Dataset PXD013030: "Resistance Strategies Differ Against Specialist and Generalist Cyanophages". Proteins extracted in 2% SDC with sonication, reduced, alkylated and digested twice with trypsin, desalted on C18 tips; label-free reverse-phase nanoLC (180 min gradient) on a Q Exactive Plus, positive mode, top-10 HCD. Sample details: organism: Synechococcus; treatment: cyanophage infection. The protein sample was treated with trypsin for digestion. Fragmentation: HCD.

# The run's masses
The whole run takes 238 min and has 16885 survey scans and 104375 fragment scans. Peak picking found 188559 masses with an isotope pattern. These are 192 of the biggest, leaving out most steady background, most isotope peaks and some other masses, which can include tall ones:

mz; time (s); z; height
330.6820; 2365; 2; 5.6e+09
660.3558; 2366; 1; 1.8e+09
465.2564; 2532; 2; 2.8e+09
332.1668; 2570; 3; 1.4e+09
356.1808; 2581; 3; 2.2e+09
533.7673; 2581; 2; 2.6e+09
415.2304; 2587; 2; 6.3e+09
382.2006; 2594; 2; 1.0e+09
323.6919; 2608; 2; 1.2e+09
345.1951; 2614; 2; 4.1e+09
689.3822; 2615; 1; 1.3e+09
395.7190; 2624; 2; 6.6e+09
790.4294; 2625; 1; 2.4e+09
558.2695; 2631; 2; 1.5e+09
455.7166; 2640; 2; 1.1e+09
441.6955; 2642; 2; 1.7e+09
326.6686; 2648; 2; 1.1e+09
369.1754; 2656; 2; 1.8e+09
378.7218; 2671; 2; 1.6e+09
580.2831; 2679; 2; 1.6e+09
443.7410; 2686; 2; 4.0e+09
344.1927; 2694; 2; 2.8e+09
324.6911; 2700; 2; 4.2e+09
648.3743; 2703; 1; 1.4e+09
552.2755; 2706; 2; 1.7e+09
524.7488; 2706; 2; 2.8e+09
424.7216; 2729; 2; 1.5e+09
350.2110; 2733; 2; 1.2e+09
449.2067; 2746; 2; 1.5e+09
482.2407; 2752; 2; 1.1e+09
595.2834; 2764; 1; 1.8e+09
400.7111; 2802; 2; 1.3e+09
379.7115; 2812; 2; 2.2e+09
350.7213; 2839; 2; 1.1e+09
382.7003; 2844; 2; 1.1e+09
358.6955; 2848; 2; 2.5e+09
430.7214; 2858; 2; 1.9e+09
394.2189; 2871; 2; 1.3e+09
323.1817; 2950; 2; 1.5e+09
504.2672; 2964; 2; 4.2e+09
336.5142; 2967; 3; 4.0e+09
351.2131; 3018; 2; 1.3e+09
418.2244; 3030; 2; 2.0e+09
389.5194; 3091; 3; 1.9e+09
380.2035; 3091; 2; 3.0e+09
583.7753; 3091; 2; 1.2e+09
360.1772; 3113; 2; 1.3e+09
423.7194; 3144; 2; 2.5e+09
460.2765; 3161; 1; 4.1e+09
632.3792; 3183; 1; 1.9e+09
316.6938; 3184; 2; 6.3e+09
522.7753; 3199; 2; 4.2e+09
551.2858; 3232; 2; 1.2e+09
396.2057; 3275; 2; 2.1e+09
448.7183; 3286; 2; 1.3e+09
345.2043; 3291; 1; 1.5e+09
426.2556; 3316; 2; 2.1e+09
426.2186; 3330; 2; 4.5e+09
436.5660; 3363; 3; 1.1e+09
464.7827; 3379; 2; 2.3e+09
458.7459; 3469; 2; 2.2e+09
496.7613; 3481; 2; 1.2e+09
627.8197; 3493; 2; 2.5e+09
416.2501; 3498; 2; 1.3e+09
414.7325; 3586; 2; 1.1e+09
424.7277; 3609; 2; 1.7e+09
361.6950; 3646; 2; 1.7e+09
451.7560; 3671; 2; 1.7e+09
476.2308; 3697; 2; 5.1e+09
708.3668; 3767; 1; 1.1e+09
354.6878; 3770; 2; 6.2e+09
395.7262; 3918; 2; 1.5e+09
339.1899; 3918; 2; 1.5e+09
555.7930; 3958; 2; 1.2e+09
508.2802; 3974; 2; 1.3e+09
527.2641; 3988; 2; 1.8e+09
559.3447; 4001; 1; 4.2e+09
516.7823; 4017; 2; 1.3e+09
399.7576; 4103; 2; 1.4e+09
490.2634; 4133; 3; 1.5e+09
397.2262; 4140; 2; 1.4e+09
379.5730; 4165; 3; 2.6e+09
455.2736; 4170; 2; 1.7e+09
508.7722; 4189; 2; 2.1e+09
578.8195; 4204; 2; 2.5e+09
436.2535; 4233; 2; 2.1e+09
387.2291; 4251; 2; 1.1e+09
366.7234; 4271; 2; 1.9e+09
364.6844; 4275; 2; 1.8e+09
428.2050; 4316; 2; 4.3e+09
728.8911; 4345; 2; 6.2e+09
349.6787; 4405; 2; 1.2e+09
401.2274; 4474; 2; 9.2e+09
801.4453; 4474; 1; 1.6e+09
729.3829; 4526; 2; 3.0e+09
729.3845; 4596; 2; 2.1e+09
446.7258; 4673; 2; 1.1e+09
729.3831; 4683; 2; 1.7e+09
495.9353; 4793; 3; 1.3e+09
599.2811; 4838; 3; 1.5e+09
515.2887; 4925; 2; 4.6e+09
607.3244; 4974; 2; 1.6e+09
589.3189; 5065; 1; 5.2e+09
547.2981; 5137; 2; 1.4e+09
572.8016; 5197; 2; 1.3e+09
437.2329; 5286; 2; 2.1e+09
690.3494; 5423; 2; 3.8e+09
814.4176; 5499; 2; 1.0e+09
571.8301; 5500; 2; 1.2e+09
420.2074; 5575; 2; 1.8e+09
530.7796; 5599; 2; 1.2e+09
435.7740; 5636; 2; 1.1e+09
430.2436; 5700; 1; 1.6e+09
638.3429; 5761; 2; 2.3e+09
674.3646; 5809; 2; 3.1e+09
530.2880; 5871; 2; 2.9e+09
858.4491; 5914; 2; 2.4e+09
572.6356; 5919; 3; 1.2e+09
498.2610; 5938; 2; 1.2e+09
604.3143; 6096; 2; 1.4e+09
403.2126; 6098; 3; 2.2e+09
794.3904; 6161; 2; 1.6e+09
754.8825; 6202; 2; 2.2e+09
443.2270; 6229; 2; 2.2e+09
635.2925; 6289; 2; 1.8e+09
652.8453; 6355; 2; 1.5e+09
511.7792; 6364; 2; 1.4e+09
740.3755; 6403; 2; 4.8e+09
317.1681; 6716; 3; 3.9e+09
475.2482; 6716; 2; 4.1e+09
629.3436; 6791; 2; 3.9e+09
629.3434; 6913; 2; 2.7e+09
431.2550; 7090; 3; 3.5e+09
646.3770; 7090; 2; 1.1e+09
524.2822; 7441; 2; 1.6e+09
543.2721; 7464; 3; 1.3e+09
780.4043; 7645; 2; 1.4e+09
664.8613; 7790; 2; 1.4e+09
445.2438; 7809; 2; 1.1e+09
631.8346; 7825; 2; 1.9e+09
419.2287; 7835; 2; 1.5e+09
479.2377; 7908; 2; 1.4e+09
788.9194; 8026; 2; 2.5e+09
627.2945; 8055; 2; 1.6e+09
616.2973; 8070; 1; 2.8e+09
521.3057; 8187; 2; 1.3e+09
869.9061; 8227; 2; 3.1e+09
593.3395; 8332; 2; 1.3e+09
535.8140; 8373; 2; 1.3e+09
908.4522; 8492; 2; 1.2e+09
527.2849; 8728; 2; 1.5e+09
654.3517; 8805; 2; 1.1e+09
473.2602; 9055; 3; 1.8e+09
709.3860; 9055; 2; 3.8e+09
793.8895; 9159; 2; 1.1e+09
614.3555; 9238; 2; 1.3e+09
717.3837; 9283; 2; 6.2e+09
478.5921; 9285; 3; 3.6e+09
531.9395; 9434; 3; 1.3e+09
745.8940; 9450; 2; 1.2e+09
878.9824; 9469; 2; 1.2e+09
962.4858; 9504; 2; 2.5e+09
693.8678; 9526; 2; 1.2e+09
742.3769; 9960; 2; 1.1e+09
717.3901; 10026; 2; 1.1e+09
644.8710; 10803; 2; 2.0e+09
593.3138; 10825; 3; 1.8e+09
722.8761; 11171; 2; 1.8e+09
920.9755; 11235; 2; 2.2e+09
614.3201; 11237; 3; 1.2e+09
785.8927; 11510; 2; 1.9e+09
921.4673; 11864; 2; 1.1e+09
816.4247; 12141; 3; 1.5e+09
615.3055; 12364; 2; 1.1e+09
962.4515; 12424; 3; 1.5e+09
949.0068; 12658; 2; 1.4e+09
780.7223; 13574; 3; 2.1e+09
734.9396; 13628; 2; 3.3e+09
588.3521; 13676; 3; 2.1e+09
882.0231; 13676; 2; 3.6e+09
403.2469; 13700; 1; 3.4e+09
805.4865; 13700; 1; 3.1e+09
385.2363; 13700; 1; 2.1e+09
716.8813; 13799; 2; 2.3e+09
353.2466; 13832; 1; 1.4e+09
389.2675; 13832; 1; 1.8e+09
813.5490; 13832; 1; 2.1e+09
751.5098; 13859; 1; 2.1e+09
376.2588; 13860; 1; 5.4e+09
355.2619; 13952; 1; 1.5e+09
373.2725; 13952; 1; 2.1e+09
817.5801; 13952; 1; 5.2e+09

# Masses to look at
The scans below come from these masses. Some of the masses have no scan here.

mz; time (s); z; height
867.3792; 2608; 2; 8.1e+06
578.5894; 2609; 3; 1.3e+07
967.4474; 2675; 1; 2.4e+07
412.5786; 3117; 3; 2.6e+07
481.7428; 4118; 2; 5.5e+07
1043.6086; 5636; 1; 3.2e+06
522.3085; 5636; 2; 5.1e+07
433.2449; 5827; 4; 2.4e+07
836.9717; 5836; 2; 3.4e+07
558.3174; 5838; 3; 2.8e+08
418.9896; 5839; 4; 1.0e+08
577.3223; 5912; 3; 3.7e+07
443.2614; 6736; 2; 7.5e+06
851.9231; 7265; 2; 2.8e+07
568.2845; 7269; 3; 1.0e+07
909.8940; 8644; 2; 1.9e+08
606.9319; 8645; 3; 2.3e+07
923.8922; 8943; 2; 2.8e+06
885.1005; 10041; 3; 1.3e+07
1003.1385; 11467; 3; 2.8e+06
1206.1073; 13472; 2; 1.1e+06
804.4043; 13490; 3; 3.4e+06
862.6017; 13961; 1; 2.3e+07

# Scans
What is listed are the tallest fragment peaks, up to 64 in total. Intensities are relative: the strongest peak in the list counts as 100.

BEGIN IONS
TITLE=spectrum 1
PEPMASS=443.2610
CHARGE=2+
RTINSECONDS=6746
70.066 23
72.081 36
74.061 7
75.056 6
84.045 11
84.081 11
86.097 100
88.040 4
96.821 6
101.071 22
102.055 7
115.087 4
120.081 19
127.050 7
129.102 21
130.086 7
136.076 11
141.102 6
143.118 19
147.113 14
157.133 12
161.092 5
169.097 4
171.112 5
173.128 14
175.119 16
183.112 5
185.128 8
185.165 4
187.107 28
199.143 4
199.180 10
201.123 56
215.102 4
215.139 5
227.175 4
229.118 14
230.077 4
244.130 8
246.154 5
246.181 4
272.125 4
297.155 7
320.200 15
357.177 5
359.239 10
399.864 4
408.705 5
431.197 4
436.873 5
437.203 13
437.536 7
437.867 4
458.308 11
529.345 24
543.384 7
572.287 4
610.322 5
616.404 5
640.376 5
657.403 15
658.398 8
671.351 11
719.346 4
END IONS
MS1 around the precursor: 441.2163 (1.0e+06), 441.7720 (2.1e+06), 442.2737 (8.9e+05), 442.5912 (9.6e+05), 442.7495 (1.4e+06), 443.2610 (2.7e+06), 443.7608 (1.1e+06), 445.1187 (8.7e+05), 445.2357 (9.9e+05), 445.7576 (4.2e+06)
Matched peaks:
mz,ion
175.119,y1 +R
246.154,y2 +A
359.239,y3 +L
458.308,y4 +V
529.345,y5 +A
657.403,y6 +Q
229.118,b2 +DL
357.177,b3 +Q
88.040,a1
201.123,a2
143.118,internal AV-CO
157.133,internal LA-CO
171.112,internal AV
185.128,internal LA
72.081,immonium V
84.045,immonium Q-NH3
86.097,immonium L/I
101.071,immonium Q
Hits:
* DLQAVLAR - 0.99

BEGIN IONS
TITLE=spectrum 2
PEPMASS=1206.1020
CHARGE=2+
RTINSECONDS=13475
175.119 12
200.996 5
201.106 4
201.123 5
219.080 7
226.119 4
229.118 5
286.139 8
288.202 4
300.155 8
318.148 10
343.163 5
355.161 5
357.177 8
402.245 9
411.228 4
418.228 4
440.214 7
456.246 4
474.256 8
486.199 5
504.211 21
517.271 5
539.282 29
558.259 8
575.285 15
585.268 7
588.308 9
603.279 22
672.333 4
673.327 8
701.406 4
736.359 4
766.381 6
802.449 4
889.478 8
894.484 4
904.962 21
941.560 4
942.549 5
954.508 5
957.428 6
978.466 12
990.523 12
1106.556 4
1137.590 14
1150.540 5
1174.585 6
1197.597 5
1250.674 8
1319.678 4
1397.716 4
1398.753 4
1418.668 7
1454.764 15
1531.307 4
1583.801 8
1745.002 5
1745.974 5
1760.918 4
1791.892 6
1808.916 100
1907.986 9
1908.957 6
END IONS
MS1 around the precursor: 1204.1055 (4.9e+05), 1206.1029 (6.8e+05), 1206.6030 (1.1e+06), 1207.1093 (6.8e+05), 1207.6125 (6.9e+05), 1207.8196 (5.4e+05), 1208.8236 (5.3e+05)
Matched peaks:
mz,ion
175.119,y1 +R
288.202,y2 +L
402.245,y3 +N
517.271,y4 +D
588.308,y5 +A
802.449,y7 +TL
889.478,y8 +S
990.523,y9 +T
1137.590,y10 +F
1250.674,y11 +L
1454.764,y13 +GF
1583.801,y14 +E
1808.916,y16 +PQ
904.962,y16++
1907.986,y17 +V
954.508,y17++
286.139,b3 +GEV
357.177,b4 +A
504.211,b5 +M[Oxidation]
603.279,b6 +V
957.428,b9 +PQE
1791.892,y16-NH3
440.214,b5-CH4SO
486.199,b5-H2O
539.282,b6-CH4SO
585.268,b6-H2O
575.285,a6
1197.597,p-NH3++
201.123,internal EV-CO
219.080,internal AM[Oxidation]
226.119,internal PQ
229.118,internal EV
300.155,internal EVA
318.148,internal VAM[Oxidation]
343.163,internal DNL
355.161,internal PQE
672.333,internal PQEGFL
Hits:
* GEVAM[Oxidation]VPQEGFLFTSTLADNLR - 0.99

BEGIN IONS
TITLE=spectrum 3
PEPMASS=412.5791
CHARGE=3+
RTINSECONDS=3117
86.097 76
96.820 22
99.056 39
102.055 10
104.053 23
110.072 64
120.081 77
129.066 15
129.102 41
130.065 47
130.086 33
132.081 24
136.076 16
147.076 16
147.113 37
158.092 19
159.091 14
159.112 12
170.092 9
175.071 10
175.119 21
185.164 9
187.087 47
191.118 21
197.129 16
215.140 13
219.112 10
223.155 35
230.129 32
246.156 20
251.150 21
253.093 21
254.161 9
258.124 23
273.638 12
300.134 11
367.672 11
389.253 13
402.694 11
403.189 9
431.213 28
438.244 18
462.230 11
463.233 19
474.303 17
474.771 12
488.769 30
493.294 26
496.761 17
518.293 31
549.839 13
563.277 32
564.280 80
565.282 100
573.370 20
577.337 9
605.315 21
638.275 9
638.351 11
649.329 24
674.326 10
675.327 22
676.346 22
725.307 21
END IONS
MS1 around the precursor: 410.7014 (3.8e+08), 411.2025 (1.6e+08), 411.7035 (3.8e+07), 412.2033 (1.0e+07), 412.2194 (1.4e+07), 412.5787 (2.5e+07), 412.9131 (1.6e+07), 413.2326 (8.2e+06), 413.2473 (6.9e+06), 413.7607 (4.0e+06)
Matched peaks:
mz,ion
147.113,y1 +K
493.294,y9++
549.839,y10++ +I
251.150,b2 +HI
438.244,b8++
488.769,b9++ +T
129.102,y1-H2O
130.086,y1-NH3
223.155,a2
86.097,immonium L/I
110.072,immonium H
Hits:
* HITVRPGNTLK - 0.99

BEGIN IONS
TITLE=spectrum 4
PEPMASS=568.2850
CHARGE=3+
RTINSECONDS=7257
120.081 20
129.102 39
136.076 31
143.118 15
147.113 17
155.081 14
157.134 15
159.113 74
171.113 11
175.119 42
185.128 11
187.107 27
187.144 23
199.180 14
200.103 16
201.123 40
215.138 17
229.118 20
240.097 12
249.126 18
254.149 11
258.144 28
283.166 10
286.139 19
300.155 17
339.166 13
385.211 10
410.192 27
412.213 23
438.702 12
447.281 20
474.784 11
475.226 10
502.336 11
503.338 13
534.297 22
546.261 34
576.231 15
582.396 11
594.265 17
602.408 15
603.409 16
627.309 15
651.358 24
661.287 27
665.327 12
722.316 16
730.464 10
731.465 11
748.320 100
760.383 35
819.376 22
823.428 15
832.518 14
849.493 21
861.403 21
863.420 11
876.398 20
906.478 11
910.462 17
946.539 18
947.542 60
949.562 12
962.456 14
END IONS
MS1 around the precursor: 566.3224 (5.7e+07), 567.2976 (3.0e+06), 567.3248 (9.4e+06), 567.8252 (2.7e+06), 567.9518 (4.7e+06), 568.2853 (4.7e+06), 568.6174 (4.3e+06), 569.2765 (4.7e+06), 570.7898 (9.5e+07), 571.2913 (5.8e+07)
Matched peaks:
mz,ion
175.119,y1 +R
594.265,y5
819.376,y8 +PGA
410.192,y8++
876.398,y9 +G
438.702,y9++
200.103,b3 +AGA
Hits:
* AGAAGVMVGIGPGAAC[Carbamidomethyl]TSR - 0.90
Apparently also in the isolation window: QAIADAGLTISDANADR (3+, m/z 567.95): y4 475.226, y5 546.261, b7 627.309, y6 661.287, y7 748.320, y8 861.403, y9 962.456

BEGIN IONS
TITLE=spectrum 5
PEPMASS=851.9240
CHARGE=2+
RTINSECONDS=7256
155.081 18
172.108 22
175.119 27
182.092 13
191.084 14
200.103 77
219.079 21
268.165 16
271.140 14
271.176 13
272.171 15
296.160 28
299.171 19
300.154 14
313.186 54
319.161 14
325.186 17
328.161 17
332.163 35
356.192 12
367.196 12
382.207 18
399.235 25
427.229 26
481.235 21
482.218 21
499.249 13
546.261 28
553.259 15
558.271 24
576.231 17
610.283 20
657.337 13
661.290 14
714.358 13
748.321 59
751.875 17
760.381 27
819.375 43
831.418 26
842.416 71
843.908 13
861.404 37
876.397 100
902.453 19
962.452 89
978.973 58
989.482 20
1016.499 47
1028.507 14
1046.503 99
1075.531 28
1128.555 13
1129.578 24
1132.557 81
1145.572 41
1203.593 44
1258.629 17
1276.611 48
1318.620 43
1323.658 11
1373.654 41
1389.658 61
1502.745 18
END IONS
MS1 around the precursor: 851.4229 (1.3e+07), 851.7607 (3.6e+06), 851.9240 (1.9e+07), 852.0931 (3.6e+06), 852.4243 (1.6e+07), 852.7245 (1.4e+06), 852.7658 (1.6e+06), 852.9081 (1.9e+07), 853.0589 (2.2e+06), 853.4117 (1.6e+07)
Same neutral mass as scan 4, in a different charge state and at about the same time. The peaks in common include scan 4's b3, y1, y8 and y9.
Matched peaks:
mz,ion
175.119,y1 +R
819.375,y8
876.397,y9 +G
989.482,y10 +I
1046.503,y11 +G
1145.572,y12 +V
1276.611,y13 +M
200.103,b3 +AGA
271.140,b4 +A
328.161,b5 +G
427.229,b6 +V
558.271,b7 +M
657.337,b8 +V
714.358,b9 +G
182.092,b3-H2O
172.108,a3
399.235,a6
268.165,internal IGP
299.171,internal AAGV
325.186,internal GIGP
Hits:
* AGAAGVMVGIGPGAAC[Carbamidomethyl]TSR - 0.99
Apparently also in the isolation window: QAIADAGLTISDANADR (2+, m/z 851.42): b3 313.186, b5 499.249, y5 546.261, y6 661.290, y7 748.321, y8 861.404, y9 962.452, y10 1075.531, y11 1132.557, y12 1203.593, y13 1318.620, y14 1389.658, y15 1502.745

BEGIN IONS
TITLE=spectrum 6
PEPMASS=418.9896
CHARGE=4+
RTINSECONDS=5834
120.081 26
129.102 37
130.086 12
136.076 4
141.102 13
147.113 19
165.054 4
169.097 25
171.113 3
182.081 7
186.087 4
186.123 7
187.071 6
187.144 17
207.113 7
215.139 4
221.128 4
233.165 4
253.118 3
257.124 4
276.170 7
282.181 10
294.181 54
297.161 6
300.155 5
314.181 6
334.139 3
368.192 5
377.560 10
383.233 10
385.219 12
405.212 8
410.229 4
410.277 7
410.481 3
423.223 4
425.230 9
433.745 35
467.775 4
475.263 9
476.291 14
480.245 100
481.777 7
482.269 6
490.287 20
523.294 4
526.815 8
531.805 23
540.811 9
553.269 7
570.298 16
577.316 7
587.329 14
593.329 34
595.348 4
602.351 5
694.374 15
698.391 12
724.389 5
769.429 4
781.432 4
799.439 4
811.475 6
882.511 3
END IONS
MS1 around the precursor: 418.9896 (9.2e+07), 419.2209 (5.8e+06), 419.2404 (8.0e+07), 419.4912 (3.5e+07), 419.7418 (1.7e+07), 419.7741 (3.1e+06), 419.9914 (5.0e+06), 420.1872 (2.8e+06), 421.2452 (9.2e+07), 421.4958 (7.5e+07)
Matched peaks:
mz,ion
147.113,y1 +K
294.181,y2 +F
423.223,y3 +E
480.245,y4 +G
593.329,y5 +I
694.374,y6 +T
186.123,b2 +KG
314.181,b3 +Q
385.219,b4 +A
570.298,b6 +GQ
698.391,b7 +K
433.745,b9++ +PA
490.287,b10++ +L
540.811,b11++ +T
129.102,y1-H2O
130.086,y1-NH3
276.170,y2-H2O
405.212,y3-H2O
169.097,b2-NH3
368.192,b4-NH3
553.269,b6-NH3
425.230,b9-NH3++
481.777,b10-NH3++
531.805,b11-H2O++
171.113,internal IG
186.087,internal GQ
187.071,internal GE
187.144,internal LT-CO
215.139,internal LT
257.124,internal GQA
282.181,internal PAL
300.155,internal IGE
334.139,internal GEF
410.277,internal KPAL
120.081,immonium F
Hits:
* KGQAGQKPALTIGEFK - 0.99

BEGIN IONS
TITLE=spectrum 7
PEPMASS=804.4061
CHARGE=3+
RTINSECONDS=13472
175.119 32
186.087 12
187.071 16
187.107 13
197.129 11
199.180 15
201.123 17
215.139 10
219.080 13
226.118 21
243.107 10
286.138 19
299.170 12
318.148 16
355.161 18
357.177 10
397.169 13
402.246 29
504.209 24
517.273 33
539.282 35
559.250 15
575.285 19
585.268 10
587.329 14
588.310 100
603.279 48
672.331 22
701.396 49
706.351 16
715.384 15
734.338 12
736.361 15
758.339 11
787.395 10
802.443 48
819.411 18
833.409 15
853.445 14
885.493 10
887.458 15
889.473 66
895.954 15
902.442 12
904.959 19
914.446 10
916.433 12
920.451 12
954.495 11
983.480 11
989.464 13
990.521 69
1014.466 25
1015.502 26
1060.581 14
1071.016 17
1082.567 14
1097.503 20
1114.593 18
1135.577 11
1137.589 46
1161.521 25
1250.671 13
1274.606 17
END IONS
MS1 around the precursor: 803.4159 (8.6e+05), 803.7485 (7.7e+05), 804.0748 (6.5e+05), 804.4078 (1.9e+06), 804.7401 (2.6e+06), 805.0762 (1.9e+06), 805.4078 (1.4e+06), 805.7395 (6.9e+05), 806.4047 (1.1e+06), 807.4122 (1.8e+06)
Same neutral mass as scan 2, in a different charge state and at about the same time. Shared peaks include scan 2's y5, y7, y8, y9, y10, y11, y16++ and y17++.
Matched peaks:
mz,ion
175.119,y1 +R
402.246,y3 +NL
517.273,y4 +D
588.310,y5 +A
701.396,y6 +L
802.443,y7 +T
889.473,y8 +S
990.521,y9 +T
1137.589,y10 +F
1250.671,y11 +L
904.959,y16++
954.495,y17++ +V
187.071,b2 +GE
286.138,b3 +V
357.177,b4 +A
504.209,b5 +M[Oxidation]
603.279,b6 +V
1161.521,b11
1274.606,b12 +L
895.954,y16-H2O++
539.282,b6-CH4SO
585.268,b6-H2O
575.285,a6
197.129,internal VP
215.139,internal TL
219.080,internal AM[Oxidation]
226.118,internal PQ
318.148,internal VAM[Oxidation]
355.161,internal PQE
559.250,internal PQEGF
672.331,internal PQEGFL
Hits:
* GEVAM[Oxidation]VPQEGFLFTSTLADNLR - 0.90

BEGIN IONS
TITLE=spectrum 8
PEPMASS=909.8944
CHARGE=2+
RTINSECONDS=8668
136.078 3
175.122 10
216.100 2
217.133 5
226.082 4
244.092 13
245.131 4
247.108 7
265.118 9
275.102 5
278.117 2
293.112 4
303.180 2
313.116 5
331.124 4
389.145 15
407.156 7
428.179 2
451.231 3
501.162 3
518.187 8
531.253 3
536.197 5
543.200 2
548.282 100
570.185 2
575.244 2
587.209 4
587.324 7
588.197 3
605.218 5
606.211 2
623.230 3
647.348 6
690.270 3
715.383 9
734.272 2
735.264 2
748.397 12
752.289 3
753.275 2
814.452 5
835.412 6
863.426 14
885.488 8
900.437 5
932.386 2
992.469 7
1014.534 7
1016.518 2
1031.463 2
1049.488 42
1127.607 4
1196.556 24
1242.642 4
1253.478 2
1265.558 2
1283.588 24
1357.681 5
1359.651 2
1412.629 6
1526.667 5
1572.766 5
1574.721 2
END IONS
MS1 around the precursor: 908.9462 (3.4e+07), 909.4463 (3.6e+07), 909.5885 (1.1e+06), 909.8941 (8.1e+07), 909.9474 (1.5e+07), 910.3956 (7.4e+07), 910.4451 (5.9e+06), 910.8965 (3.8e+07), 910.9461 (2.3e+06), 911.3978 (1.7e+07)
Matched peaks:
mz,ion
451.231,y3 +FER
548.282,y4 +P
647.348,y5 +V
748.397,y6 +T
863.426,y7 +D
992.469,y8 +E
1049.488,y9 +G
1196.556,y10 +F
1283.588,y11 +S
1412.629,y12 +E
1526.667,y13 +N
293.112,b2 +EY
407.156,b3 +N
536.197,b4 +E
623.230,b5 +S
531.253,y4-NH3
275.102,b2-H2O
389.145,b3-H2O
518.187,b4-H2O
605.218,b5-H2O
752.289,b6-H2O
753.275,b6-NH3
265.118,a2
226.082,internal NE-H2O
244.092,internal NE
313.116,internal NES-H2O
331.124,internal NES
Hits:
* EYNESFGEDTVPFER - 0.99

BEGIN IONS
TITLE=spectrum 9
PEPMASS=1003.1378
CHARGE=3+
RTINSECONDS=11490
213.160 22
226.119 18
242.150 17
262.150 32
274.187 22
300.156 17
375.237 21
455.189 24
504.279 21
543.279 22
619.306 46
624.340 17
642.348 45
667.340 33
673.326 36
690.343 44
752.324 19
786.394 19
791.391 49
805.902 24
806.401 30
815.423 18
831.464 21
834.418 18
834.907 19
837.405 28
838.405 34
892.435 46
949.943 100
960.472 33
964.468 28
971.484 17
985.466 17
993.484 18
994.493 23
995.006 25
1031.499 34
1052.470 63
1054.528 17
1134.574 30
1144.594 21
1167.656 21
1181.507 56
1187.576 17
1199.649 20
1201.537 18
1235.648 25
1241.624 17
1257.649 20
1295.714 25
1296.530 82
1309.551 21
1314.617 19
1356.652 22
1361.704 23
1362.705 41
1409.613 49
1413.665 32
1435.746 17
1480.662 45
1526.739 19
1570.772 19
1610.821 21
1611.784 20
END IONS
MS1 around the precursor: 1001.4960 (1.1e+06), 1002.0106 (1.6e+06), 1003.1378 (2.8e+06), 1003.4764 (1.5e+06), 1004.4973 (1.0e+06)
Matched peaks:
mz,ion
262.150,y2 +SR
375.237,y3 +L
504.279,y4 +E
619.306,y5 +D
690.343,y6 +A
791.391,y7 +T
892.435,y8 +T
1052.470,y9 +C[Carbamidomethyl]
1181.507,y10 +E
1296.530,y11 +D
1409.613,y12 +L
1480.662,y13 +A
213.160,b2 +VL
667.340,b7
964.468,b10 +PAE
1356.652,b14
1413.665,b15 +G
1526.739,b16 +I
242.150,internal GIA
300.156,internal ALD
455.189,internal PDGAN
Hits:
* VLPDGANPAESTGFGIALDEC[Carbamidomethyl]TTADELSR at M+1 - 0.99

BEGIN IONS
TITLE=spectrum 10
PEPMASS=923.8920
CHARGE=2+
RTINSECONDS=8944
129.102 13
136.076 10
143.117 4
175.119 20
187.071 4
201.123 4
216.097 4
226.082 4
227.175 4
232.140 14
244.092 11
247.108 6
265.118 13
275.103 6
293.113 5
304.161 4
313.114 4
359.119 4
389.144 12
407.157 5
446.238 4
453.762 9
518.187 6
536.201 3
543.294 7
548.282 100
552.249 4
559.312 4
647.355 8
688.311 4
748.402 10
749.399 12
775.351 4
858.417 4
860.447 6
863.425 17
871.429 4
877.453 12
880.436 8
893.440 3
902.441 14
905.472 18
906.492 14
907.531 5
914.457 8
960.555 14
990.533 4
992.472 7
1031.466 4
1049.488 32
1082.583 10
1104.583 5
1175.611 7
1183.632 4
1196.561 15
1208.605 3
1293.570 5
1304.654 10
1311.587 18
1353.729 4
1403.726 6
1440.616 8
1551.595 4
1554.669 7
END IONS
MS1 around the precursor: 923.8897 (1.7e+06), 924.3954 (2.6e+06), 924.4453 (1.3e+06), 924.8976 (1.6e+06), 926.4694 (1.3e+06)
Compared with scan 8, the neutral mass is about 28.00 Da heavier. Shared peaks include scan 8's b4, y4, y5, y6, y7, y8, y9 and y10. Shifted by that mass: scan 8's y11 to 1311.587, y12 to 1440.616, y13 to 1554.669.
Matched peaks:
mz,ion
175.119,y1 +R
304.161,y2 +E
548.282,y4 +PF
647.355,y5 +V
748.402,y6 +T
863.425,y7 +D
992.472,y8 +E
1049.488,y9 +G
1196.561,y10 +F
1311.587,y11 +S[Formyl]
1440.616,y12 +E
1554.669,y13 +N
293.113,b2 +EY
407.157,b3 +N
536.201,b4 +E
1031.466,y9-H2O
1293.570,y11-H2O
275.103,b2-H2O
389.144,b3-H2O
518.187,b4-H2O
265.118,a2
187.071,internal GE
201.123,internal TV
216.097,internal NE-CO
226.082,internal NE-H2O
244.092,internal NE
359.119,internal NES[Formyl]
136.076,immonium Y
Hits:
* EYNES[Formyl]FGEDTVPFER - 0.90

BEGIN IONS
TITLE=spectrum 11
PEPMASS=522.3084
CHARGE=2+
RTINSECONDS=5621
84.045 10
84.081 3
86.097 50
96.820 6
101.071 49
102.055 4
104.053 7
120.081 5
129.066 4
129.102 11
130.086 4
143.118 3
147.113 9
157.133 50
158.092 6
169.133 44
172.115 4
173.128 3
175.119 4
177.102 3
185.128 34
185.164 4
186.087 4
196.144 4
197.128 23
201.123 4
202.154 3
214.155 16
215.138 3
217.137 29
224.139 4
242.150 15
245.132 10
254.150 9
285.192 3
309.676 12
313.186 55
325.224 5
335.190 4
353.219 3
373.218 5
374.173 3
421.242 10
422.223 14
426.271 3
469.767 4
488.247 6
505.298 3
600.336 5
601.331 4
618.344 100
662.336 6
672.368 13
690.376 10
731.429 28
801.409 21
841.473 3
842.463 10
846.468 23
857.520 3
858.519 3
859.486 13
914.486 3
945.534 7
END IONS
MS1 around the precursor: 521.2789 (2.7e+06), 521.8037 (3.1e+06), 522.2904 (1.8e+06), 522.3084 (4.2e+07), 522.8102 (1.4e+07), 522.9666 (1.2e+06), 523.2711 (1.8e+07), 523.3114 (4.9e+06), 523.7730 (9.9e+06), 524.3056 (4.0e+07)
Matched peaks:
mz,ion
147.113,y1 +K
335.190,y3 +ST
422.223,y4 +S
618.344,y6 +PV
309.676,y6++
731.429,y7 +I
859.486,y8 +Q
185.128,b2 +AL
313.186,b3 +Q
426.271,b4 +I
129.102,y1-H2O
130.086,y1-NH3
600.336,y6-H2O
841.473,y8-H2O
842.463,y8-NH3
421.242,y8-H2O++
157.133,a2
285.192,a3
169.133,internal PV-CO
197.128,internal PV
214.155,internal LQ-CO
242.150,internal LQ
84.045,immonium Q-NH3
84.081,immonium K-NH3
86.097,immonium L/I
101.071,immonium Q
Hits:
* ALQIPVSSTK - 0.99
Apparently also in the isolation window: MLEAIDTPR (2+, m/z 523.27): y1 175.119, b2 245.132, y3 373.218, b3 374.173, y4 488.247, y5 601.331, y6 672.368, y7 801.409, y8 914.486

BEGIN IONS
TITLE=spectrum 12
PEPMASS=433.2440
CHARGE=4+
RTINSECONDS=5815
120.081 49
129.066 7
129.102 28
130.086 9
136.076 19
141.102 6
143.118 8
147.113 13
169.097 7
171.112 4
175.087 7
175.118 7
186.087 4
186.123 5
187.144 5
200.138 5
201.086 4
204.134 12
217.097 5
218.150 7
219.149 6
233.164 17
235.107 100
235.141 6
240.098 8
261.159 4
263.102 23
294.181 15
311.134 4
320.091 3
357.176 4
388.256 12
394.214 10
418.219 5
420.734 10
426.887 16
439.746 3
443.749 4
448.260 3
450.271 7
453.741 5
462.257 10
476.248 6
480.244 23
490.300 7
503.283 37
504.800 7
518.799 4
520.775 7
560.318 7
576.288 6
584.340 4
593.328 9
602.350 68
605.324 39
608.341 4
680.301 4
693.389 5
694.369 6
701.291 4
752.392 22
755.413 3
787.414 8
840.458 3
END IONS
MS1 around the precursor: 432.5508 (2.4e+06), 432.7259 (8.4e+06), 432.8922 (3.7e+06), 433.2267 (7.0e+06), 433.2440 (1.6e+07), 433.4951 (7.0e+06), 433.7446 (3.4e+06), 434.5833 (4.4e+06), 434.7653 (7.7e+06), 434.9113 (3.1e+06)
Matched peaks:
mz,ion
147.113,y1 +K
294.181,y2 +F
480.244,y4 +GE
593.328,y5 +I
694.369,y6 +T
439.746,y8++ +AL
186.123,b1 +[Carbamidomethyl]-K
755.413,b7
462.257,b9++ +PA
518.799,b10++ +L
129.102,y1-H2O
130.086,y1-NH3
418.219,b8-NH3++
453.741,b9-NH3++
560.318,b11-H2O++
120.081,immonium F
Hits:
* [Carbamidomethyl]-KGQAGQKPALTIGEFK - 0.35
* KGQAGQK[Carbamidomethyl]PALTIGEFK - 0.25
* K[Carbamidomethyl]GQAGQKPALTIGEFK - 0.10
* anything else - 0.30

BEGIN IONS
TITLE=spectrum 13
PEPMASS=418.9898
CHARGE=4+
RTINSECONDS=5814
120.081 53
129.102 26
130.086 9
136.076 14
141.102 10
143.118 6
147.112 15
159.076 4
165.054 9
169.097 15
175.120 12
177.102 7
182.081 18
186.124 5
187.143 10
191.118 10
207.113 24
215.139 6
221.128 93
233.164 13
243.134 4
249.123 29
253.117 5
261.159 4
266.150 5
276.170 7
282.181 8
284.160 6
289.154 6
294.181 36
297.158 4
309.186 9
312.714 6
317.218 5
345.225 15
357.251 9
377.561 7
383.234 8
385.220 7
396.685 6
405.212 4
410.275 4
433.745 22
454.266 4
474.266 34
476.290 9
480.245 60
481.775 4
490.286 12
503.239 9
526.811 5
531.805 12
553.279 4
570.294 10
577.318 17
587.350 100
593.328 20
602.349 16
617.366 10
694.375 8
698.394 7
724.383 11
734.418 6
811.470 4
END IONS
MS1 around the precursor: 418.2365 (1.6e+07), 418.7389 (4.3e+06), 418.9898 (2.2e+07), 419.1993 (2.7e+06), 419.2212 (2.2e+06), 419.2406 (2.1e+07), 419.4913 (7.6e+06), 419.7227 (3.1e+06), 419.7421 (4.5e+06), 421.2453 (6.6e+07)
Same precursor as scan 6 and at about the same time. Shared peaks include that scan's b7, b9++, b10++, y1, y2, y4, y5 and y6.
Matched peaks:
mz,ion
147.112,y1 +K
294.181,y2 +F
480.245,y4 +GE
593.328,y5 +I
694.375,y6 +T
186.124,b2 +KG
385.220,b4 +QA
570.294,b6 +GQ
698.394,b7 +K
433.745,b9++ +PA
490.286,b10++ +L
129.102,y1-H2O
130.086,y1-NH3
276.170,y2-H2O
405.212,y3-H2O
169.097,b2-NH3
297.158,b3-NH3
481.775,b10-NH3++
531.805,b11-H2O++
282.181,internal PAL
410.275,internal KPAL
120.081,immonium F
Hits:
* KGQAGQKPALTIGEFK - 0.99
Apparently also in the isolation window: TFLEVAR (2+, m/z 418.24): y1 175.120, b2 249.123, y3 345.225, y4 474.266, y5 587.350, y6 734.418

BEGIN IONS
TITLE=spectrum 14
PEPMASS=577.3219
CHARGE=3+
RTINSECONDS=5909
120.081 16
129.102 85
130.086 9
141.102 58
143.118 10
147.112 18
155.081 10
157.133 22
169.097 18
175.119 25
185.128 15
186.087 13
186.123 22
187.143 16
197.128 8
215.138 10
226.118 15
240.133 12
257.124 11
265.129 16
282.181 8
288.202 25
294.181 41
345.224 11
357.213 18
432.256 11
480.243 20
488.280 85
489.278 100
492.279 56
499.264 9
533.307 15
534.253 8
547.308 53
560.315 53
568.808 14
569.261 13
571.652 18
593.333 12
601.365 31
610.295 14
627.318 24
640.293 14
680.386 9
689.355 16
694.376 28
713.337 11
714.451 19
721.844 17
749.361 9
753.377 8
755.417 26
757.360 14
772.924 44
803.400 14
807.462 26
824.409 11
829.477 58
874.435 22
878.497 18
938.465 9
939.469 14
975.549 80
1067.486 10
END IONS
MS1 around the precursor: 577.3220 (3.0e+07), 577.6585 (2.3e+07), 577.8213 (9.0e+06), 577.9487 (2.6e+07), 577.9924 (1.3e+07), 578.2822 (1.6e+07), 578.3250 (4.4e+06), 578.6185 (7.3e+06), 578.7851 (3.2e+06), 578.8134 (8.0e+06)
Against scan 13, this peptide measures about 57.01 Da heavier. Shared peaks include that scan's y1, y2, y4, y5 and y6. Moved by the same mass: scan 13's b6 to 627.318, b7 to 755.417.
Matched peaks:
mz,ion
147.112,y1 +K
294.181,y2 +F
480.243,y4 +GE
593.333,y5 +I
694.376,y6 +T
807.462,y7 +L
878.497,y8 +A
975.549,y9 +P
488.280,y9++
680.386,y13++
772.924,y15++ +GQ
499.264,b5
627.318,b6 +Q
755.417,b7 +K
129.102,y1-H2O
130.086,y1-NH3
226.118,b2-NH3
610.295,b6-NH3
560.315,b11-H2O++
571.652,p-NH3+++
257.124,internal GQA
282.181,internal PAL
120.081,immonium F
Hits:
* K[Carbamidomethyl]GQAGQKPALTIGEFK - 0.50
* [Carbamidomethyl]-KGQAGQKPALTIGEFK - 0.25
* anything else - 0.25

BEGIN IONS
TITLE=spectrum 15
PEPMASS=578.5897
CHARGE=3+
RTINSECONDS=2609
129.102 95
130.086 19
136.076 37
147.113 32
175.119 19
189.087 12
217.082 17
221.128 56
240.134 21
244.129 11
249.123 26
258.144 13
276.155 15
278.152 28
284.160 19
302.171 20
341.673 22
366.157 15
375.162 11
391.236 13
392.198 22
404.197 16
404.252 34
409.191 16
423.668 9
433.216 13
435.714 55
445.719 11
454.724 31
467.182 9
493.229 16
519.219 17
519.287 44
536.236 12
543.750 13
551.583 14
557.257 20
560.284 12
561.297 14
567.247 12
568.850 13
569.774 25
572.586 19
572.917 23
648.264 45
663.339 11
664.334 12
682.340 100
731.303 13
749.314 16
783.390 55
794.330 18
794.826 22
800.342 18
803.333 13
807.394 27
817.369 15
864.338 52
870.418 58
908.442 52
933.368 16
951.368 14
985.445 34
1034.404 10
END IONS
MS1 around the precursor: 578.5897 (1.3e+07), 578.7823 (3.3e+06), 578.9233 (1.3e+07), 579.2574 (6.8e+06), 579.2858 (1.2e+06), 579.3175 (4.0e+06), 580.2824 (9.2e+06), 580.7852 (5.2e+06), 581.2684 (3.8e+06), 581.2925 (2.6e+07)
Matched peaks:
mz,ion
147.113,y1 +K
276.155,y2 +E
404.252,y3 +K
682.340,y5 +YD
341.673,y5++
783.390,y6 +T
392.198,y6++
870.418,y7 +S
435.714,y7++
985.445,y8 +D
493.229,y8++
543.750,y9++ +T
803.333,y13++
404.197,b3 +KQM[Oxidation]
519.219,b4 +D
648.264,b5 +E
749.314,b6 +T
375.162,b6++
864.338,b7 +D
951.368,b8 +S
794.330,b13++
129.102,y1-H2O
130.086,y1-NH3
258.144,y2-H2O
664.334,y5-H2O
794.826,y13-NH3++
240.134,b2-NH3
731.303,b6-H2O
366.157,b6-H2O++
800.342,b7-CH4SO
423.668,b7-H2O++
933.368,b8-H2O
467.182,b8-H2O++
1034.404,b9-H2O
557.257,p-CH4SO+++
572.586,p-H2O+++
572.917,p-NH3+++
189.087,internal ST
217.082,internal TD
244.129,internal DK
536.236,internal YDKE
136.076,immonium Y
Hits:
* KQM[Oxidation]DETDSTYDKEK - 0.99
Apparently also in the isolation window: TFTGSSGDTKR (2+, m/z 578.78): y1 175.119, b2 249.123, y4 519.287, y6 663.339, y8 807.394, y9 908.442

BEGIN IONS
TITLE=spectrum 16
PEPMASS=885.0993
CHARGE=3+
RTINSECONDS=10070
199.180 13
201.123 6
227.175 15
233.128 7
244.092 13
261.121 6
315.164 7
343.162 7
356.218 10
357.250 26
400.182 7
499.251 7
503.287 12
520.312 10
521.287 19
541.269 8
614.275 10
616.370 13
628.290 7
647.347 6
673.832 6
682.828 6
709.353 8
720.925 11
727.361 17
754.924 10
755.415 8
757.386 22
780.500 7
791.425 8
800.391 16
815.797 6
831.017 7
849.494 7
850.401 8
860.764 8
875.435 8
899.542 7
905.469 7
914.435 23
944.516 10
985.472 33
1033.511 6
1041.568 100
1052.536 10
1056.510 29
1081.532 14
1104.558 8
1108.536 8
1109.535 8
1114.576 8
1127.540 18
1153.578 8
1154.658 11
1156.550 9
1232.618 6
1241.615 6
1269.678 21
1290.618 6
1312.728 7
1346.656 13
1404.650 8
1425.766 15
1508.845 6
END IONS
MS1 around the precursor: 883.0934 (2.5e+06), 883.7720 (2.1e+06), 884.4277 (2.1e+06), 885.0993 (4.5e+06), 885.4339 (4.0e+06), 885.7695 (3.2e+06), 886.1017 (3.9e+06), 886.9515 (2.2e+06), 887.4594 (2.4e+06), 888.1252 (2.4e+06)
Matched peaks:
mz,ion
682.828,y12++
227.175,b2 +LL
356.218,b3 +E
503.287,b4 +F
616.370,b5 +L
905.469,b8 +SSD
1033.511,b9 +Q
1104.558,b10 +A
1232.618,b11 +Q
1346.656,b13 +GG
800.391,y6-NH3
914.435,y7-NH3
985.472,y8-NH3
1056.510,y9-NH3
1127.540,y10-NH3
1290.618,y11-NH3
673.832,y12-H2O++
1404.650,y13-NH3
199.180,a2
Hits:
* LLEFLSSDQAQGGYAAANHEYQLK - 0.40
* anything else - 0.60

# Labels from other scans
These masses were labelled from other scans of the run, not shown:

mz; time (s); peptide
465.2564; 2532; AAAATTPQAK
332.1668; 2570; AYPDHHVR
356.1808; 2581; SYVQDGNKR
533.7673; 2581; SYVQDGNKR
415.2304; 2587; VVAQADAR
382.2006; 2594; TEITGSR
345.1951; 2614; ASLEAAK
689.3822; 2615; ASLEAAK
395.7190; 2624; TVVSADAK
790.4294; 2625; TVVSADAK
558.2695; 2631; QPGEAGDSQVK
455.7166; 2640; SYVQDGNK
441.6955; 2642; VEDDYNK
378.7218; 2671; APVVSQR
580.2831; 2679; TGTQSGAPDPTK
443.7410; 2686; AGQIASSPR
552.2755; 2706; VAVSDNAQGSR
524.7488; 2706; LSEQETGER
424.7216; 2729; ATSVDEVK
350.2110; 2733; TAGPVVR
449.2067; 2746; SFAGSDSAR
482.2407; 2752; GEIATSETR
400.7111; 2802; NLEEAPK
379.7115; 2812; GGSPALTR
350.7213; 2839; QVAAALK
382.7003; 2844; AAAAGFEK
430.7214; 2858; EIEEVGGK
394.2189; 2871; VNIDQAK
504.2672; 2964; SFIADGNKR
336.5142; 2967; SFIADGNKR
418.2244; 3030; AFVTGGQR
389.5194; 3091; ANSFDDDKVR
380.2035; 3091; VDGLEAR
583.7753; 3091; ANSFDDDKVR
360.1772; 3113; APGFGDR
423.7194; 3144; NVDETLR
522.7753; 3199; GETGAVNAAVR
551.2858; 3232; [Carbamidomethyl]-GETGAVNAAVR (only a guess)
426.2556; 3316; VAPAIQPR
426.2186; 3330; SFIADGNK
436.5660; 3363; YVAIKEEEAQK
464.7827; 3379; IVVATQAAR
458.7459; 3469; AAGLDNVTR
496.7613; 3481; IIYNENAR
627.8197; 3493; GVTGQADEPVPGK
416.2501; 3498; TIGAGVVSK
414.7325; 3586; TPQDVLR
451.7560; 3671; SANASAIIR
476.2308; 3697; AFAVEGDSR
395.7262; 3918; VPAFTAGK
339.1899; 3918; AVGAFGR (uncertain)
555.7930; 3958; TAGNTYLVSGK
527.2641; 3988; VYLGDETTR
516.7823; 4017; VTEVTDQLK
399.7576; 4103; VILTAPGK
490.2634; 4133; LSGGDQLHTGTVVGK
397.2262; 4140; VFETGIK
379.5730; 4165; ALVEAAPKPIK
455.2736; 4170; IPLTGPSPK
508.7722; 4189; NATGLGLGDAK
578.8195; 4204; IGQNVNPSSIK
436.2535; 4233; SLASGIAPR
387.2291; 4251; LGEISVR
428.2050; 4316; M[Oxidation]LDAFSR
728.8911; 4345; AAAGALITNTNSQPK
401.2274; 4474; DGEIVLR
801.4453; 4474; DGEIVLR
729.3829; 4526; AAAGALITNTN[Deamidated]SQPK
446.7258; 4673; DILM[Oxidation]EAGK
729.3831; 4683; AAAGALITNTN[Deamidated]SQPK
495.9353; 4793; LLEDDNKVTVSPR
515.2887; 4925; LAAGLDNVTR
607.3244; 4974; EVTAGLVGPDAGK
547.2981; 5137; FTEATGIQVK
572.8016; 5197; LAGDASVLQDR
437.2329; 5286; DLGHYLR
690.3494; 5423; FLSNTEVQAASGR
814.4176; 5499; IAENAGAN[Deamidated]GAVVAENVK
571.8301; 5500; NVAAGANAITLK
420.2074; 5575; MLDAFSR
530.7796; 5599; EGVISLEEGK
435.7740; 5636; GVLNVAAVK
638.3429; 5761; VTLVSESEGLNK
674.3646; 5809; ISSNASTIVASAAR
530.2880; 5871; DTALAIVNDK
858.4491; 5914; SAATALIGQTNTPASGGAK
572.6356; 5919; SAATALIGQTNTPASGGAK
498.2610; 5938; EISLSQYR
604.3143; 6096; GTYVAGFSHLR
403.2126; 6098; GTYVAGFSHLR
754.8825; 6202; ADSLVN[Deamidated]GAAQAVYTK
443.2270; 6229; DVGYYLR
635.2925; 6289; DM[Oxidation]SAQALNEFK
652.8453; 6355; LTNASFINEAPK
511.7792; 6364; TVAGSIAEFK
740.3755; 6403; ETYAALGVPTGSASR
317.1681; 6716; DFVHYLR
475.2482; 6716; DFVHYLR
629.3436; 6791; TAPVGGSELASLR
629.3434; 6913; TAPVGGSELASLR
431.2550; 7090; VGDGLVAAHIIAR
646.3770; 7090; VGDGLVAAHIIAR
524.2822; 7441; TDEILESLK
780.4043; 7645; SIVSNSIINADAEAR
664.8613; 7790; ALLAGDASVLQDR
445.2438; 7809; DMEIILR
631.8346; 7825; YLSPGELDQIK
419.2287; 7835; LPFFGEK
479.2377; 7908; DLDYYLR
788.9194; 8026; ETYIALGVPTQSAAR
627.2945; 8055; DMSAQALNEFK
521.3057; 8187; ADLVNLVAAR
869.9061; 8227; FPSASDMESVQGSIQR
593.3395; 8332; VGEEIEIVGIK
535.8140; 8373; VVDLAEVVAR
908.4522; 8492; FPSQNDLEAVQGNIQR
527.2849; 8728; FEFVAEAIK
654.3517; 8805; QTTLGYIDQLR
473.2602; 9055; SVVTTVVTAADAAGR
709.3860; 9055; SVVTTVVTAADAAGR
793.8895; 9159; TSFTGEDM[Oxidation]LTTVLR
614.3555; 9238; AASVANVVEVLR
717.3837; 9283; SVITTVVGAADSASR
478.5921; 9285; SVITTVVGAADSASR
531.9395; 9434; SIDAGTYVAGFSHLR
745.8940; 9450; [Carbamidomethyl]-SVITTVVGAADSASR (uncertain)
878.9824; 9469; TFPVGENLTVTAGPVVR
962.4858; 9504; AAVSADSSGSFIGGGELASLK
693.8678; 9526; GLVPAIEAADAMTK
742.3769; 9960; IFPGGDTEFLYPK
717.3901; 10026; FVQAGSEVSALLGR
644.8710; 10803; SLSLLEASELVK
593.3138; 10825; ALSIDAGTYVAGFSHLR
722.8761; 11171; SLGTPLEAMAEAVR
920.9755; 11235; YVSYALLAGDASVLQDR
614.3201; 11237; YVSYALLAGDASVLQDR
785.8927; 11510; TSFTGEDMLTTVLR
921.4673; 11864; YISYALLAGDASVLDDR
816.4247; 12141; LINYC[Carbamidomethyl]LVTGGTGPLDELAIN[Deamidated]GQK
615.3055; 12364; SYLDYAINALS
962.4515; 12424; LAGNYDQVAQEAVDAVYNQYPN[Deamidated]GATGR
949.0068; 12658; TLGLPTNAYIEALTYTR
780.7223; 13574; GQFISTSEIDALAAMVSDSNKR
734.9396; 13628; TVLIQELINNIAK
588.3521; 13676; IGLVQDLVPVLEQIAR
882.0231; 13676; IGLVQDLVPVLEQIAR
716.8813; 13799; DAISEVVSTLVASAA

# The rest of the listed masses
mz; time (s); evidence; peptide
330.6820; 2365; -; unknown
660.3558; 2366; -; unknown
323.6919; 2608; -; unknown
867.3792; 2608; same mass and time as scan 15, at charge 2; KQM[Oxidation]DETDSTYDKEK
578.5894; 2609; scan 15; KQM[Oxidation]DETDSTYDKEK
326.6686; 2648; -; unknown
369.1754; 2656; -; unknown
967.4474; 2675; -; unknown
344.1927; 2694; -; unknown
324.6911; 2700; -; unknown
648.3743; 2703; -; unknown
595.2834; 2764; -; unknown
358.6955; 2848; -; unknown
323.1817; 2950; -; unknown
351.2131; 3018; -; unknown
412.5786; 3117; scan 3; HITVRPGNTLK
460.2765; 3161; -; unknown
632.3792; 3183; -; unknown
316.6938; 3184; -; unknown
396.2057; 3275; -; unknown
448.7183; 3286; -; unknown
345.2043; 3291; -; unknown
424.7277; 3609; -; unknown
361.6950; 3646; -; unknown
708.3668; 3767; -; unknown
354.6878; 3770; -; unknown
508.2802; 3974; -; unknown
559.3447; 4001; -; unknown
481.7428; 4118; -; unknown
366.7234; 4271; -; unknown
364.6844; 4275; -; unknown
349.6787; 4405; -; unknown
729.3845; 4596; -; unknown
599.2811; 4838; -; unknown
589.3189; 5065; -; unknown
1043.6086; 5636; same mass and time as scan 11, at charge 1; ALQIPVSSTK
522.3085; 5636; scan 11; ALQIPVSSTK
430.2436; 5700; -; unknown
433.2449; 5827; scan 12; [Carbamidomethyl]-KGQAGQKPALTIGEFK (only a guess)
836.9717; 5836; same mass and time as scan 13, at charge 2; KGQAGQKPALTIGEFK
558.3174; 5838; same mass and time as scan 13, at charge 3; KGQAGQKPALTIGEFK
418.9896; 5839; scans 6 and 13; KGQAGQKPALTIGEFK
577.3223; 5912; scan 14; K[Carbamidomethyl]GQAGQKPALTIGEFK (uncertain)
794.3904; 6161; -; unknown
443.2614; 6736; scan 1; DLQAVLAR
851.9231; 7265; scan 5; AGAAGVMVGIGPGAAC[Carbamidomethyl]TSR
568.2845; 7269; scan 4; AGAAGVMVGIGPGAAC[Carbamidomethyl]TSR
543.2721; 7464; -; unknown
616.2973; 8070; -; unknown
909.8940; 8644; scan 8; EYNESFGEDTVPFER
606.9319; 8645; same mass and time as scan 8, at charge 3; EYNESFGEDTVPFER
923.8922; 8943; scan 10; EYNES[Formyl]FGEDTVPFER
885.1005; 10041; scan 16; LLEFLSSDQAQGGYAAANHEYQLK (only a guess)
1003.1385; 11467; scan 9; VLPDGANPAESTGFGIALDEC[Carbamidomethyl]TTADELSR at M+1
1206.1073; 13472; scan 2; GEVAM[Oxidation]VPQEGFLFTSTLADNLR
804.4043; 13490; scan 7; GEVAM[Oxidation]VPQEGFLFTSTLADNLR
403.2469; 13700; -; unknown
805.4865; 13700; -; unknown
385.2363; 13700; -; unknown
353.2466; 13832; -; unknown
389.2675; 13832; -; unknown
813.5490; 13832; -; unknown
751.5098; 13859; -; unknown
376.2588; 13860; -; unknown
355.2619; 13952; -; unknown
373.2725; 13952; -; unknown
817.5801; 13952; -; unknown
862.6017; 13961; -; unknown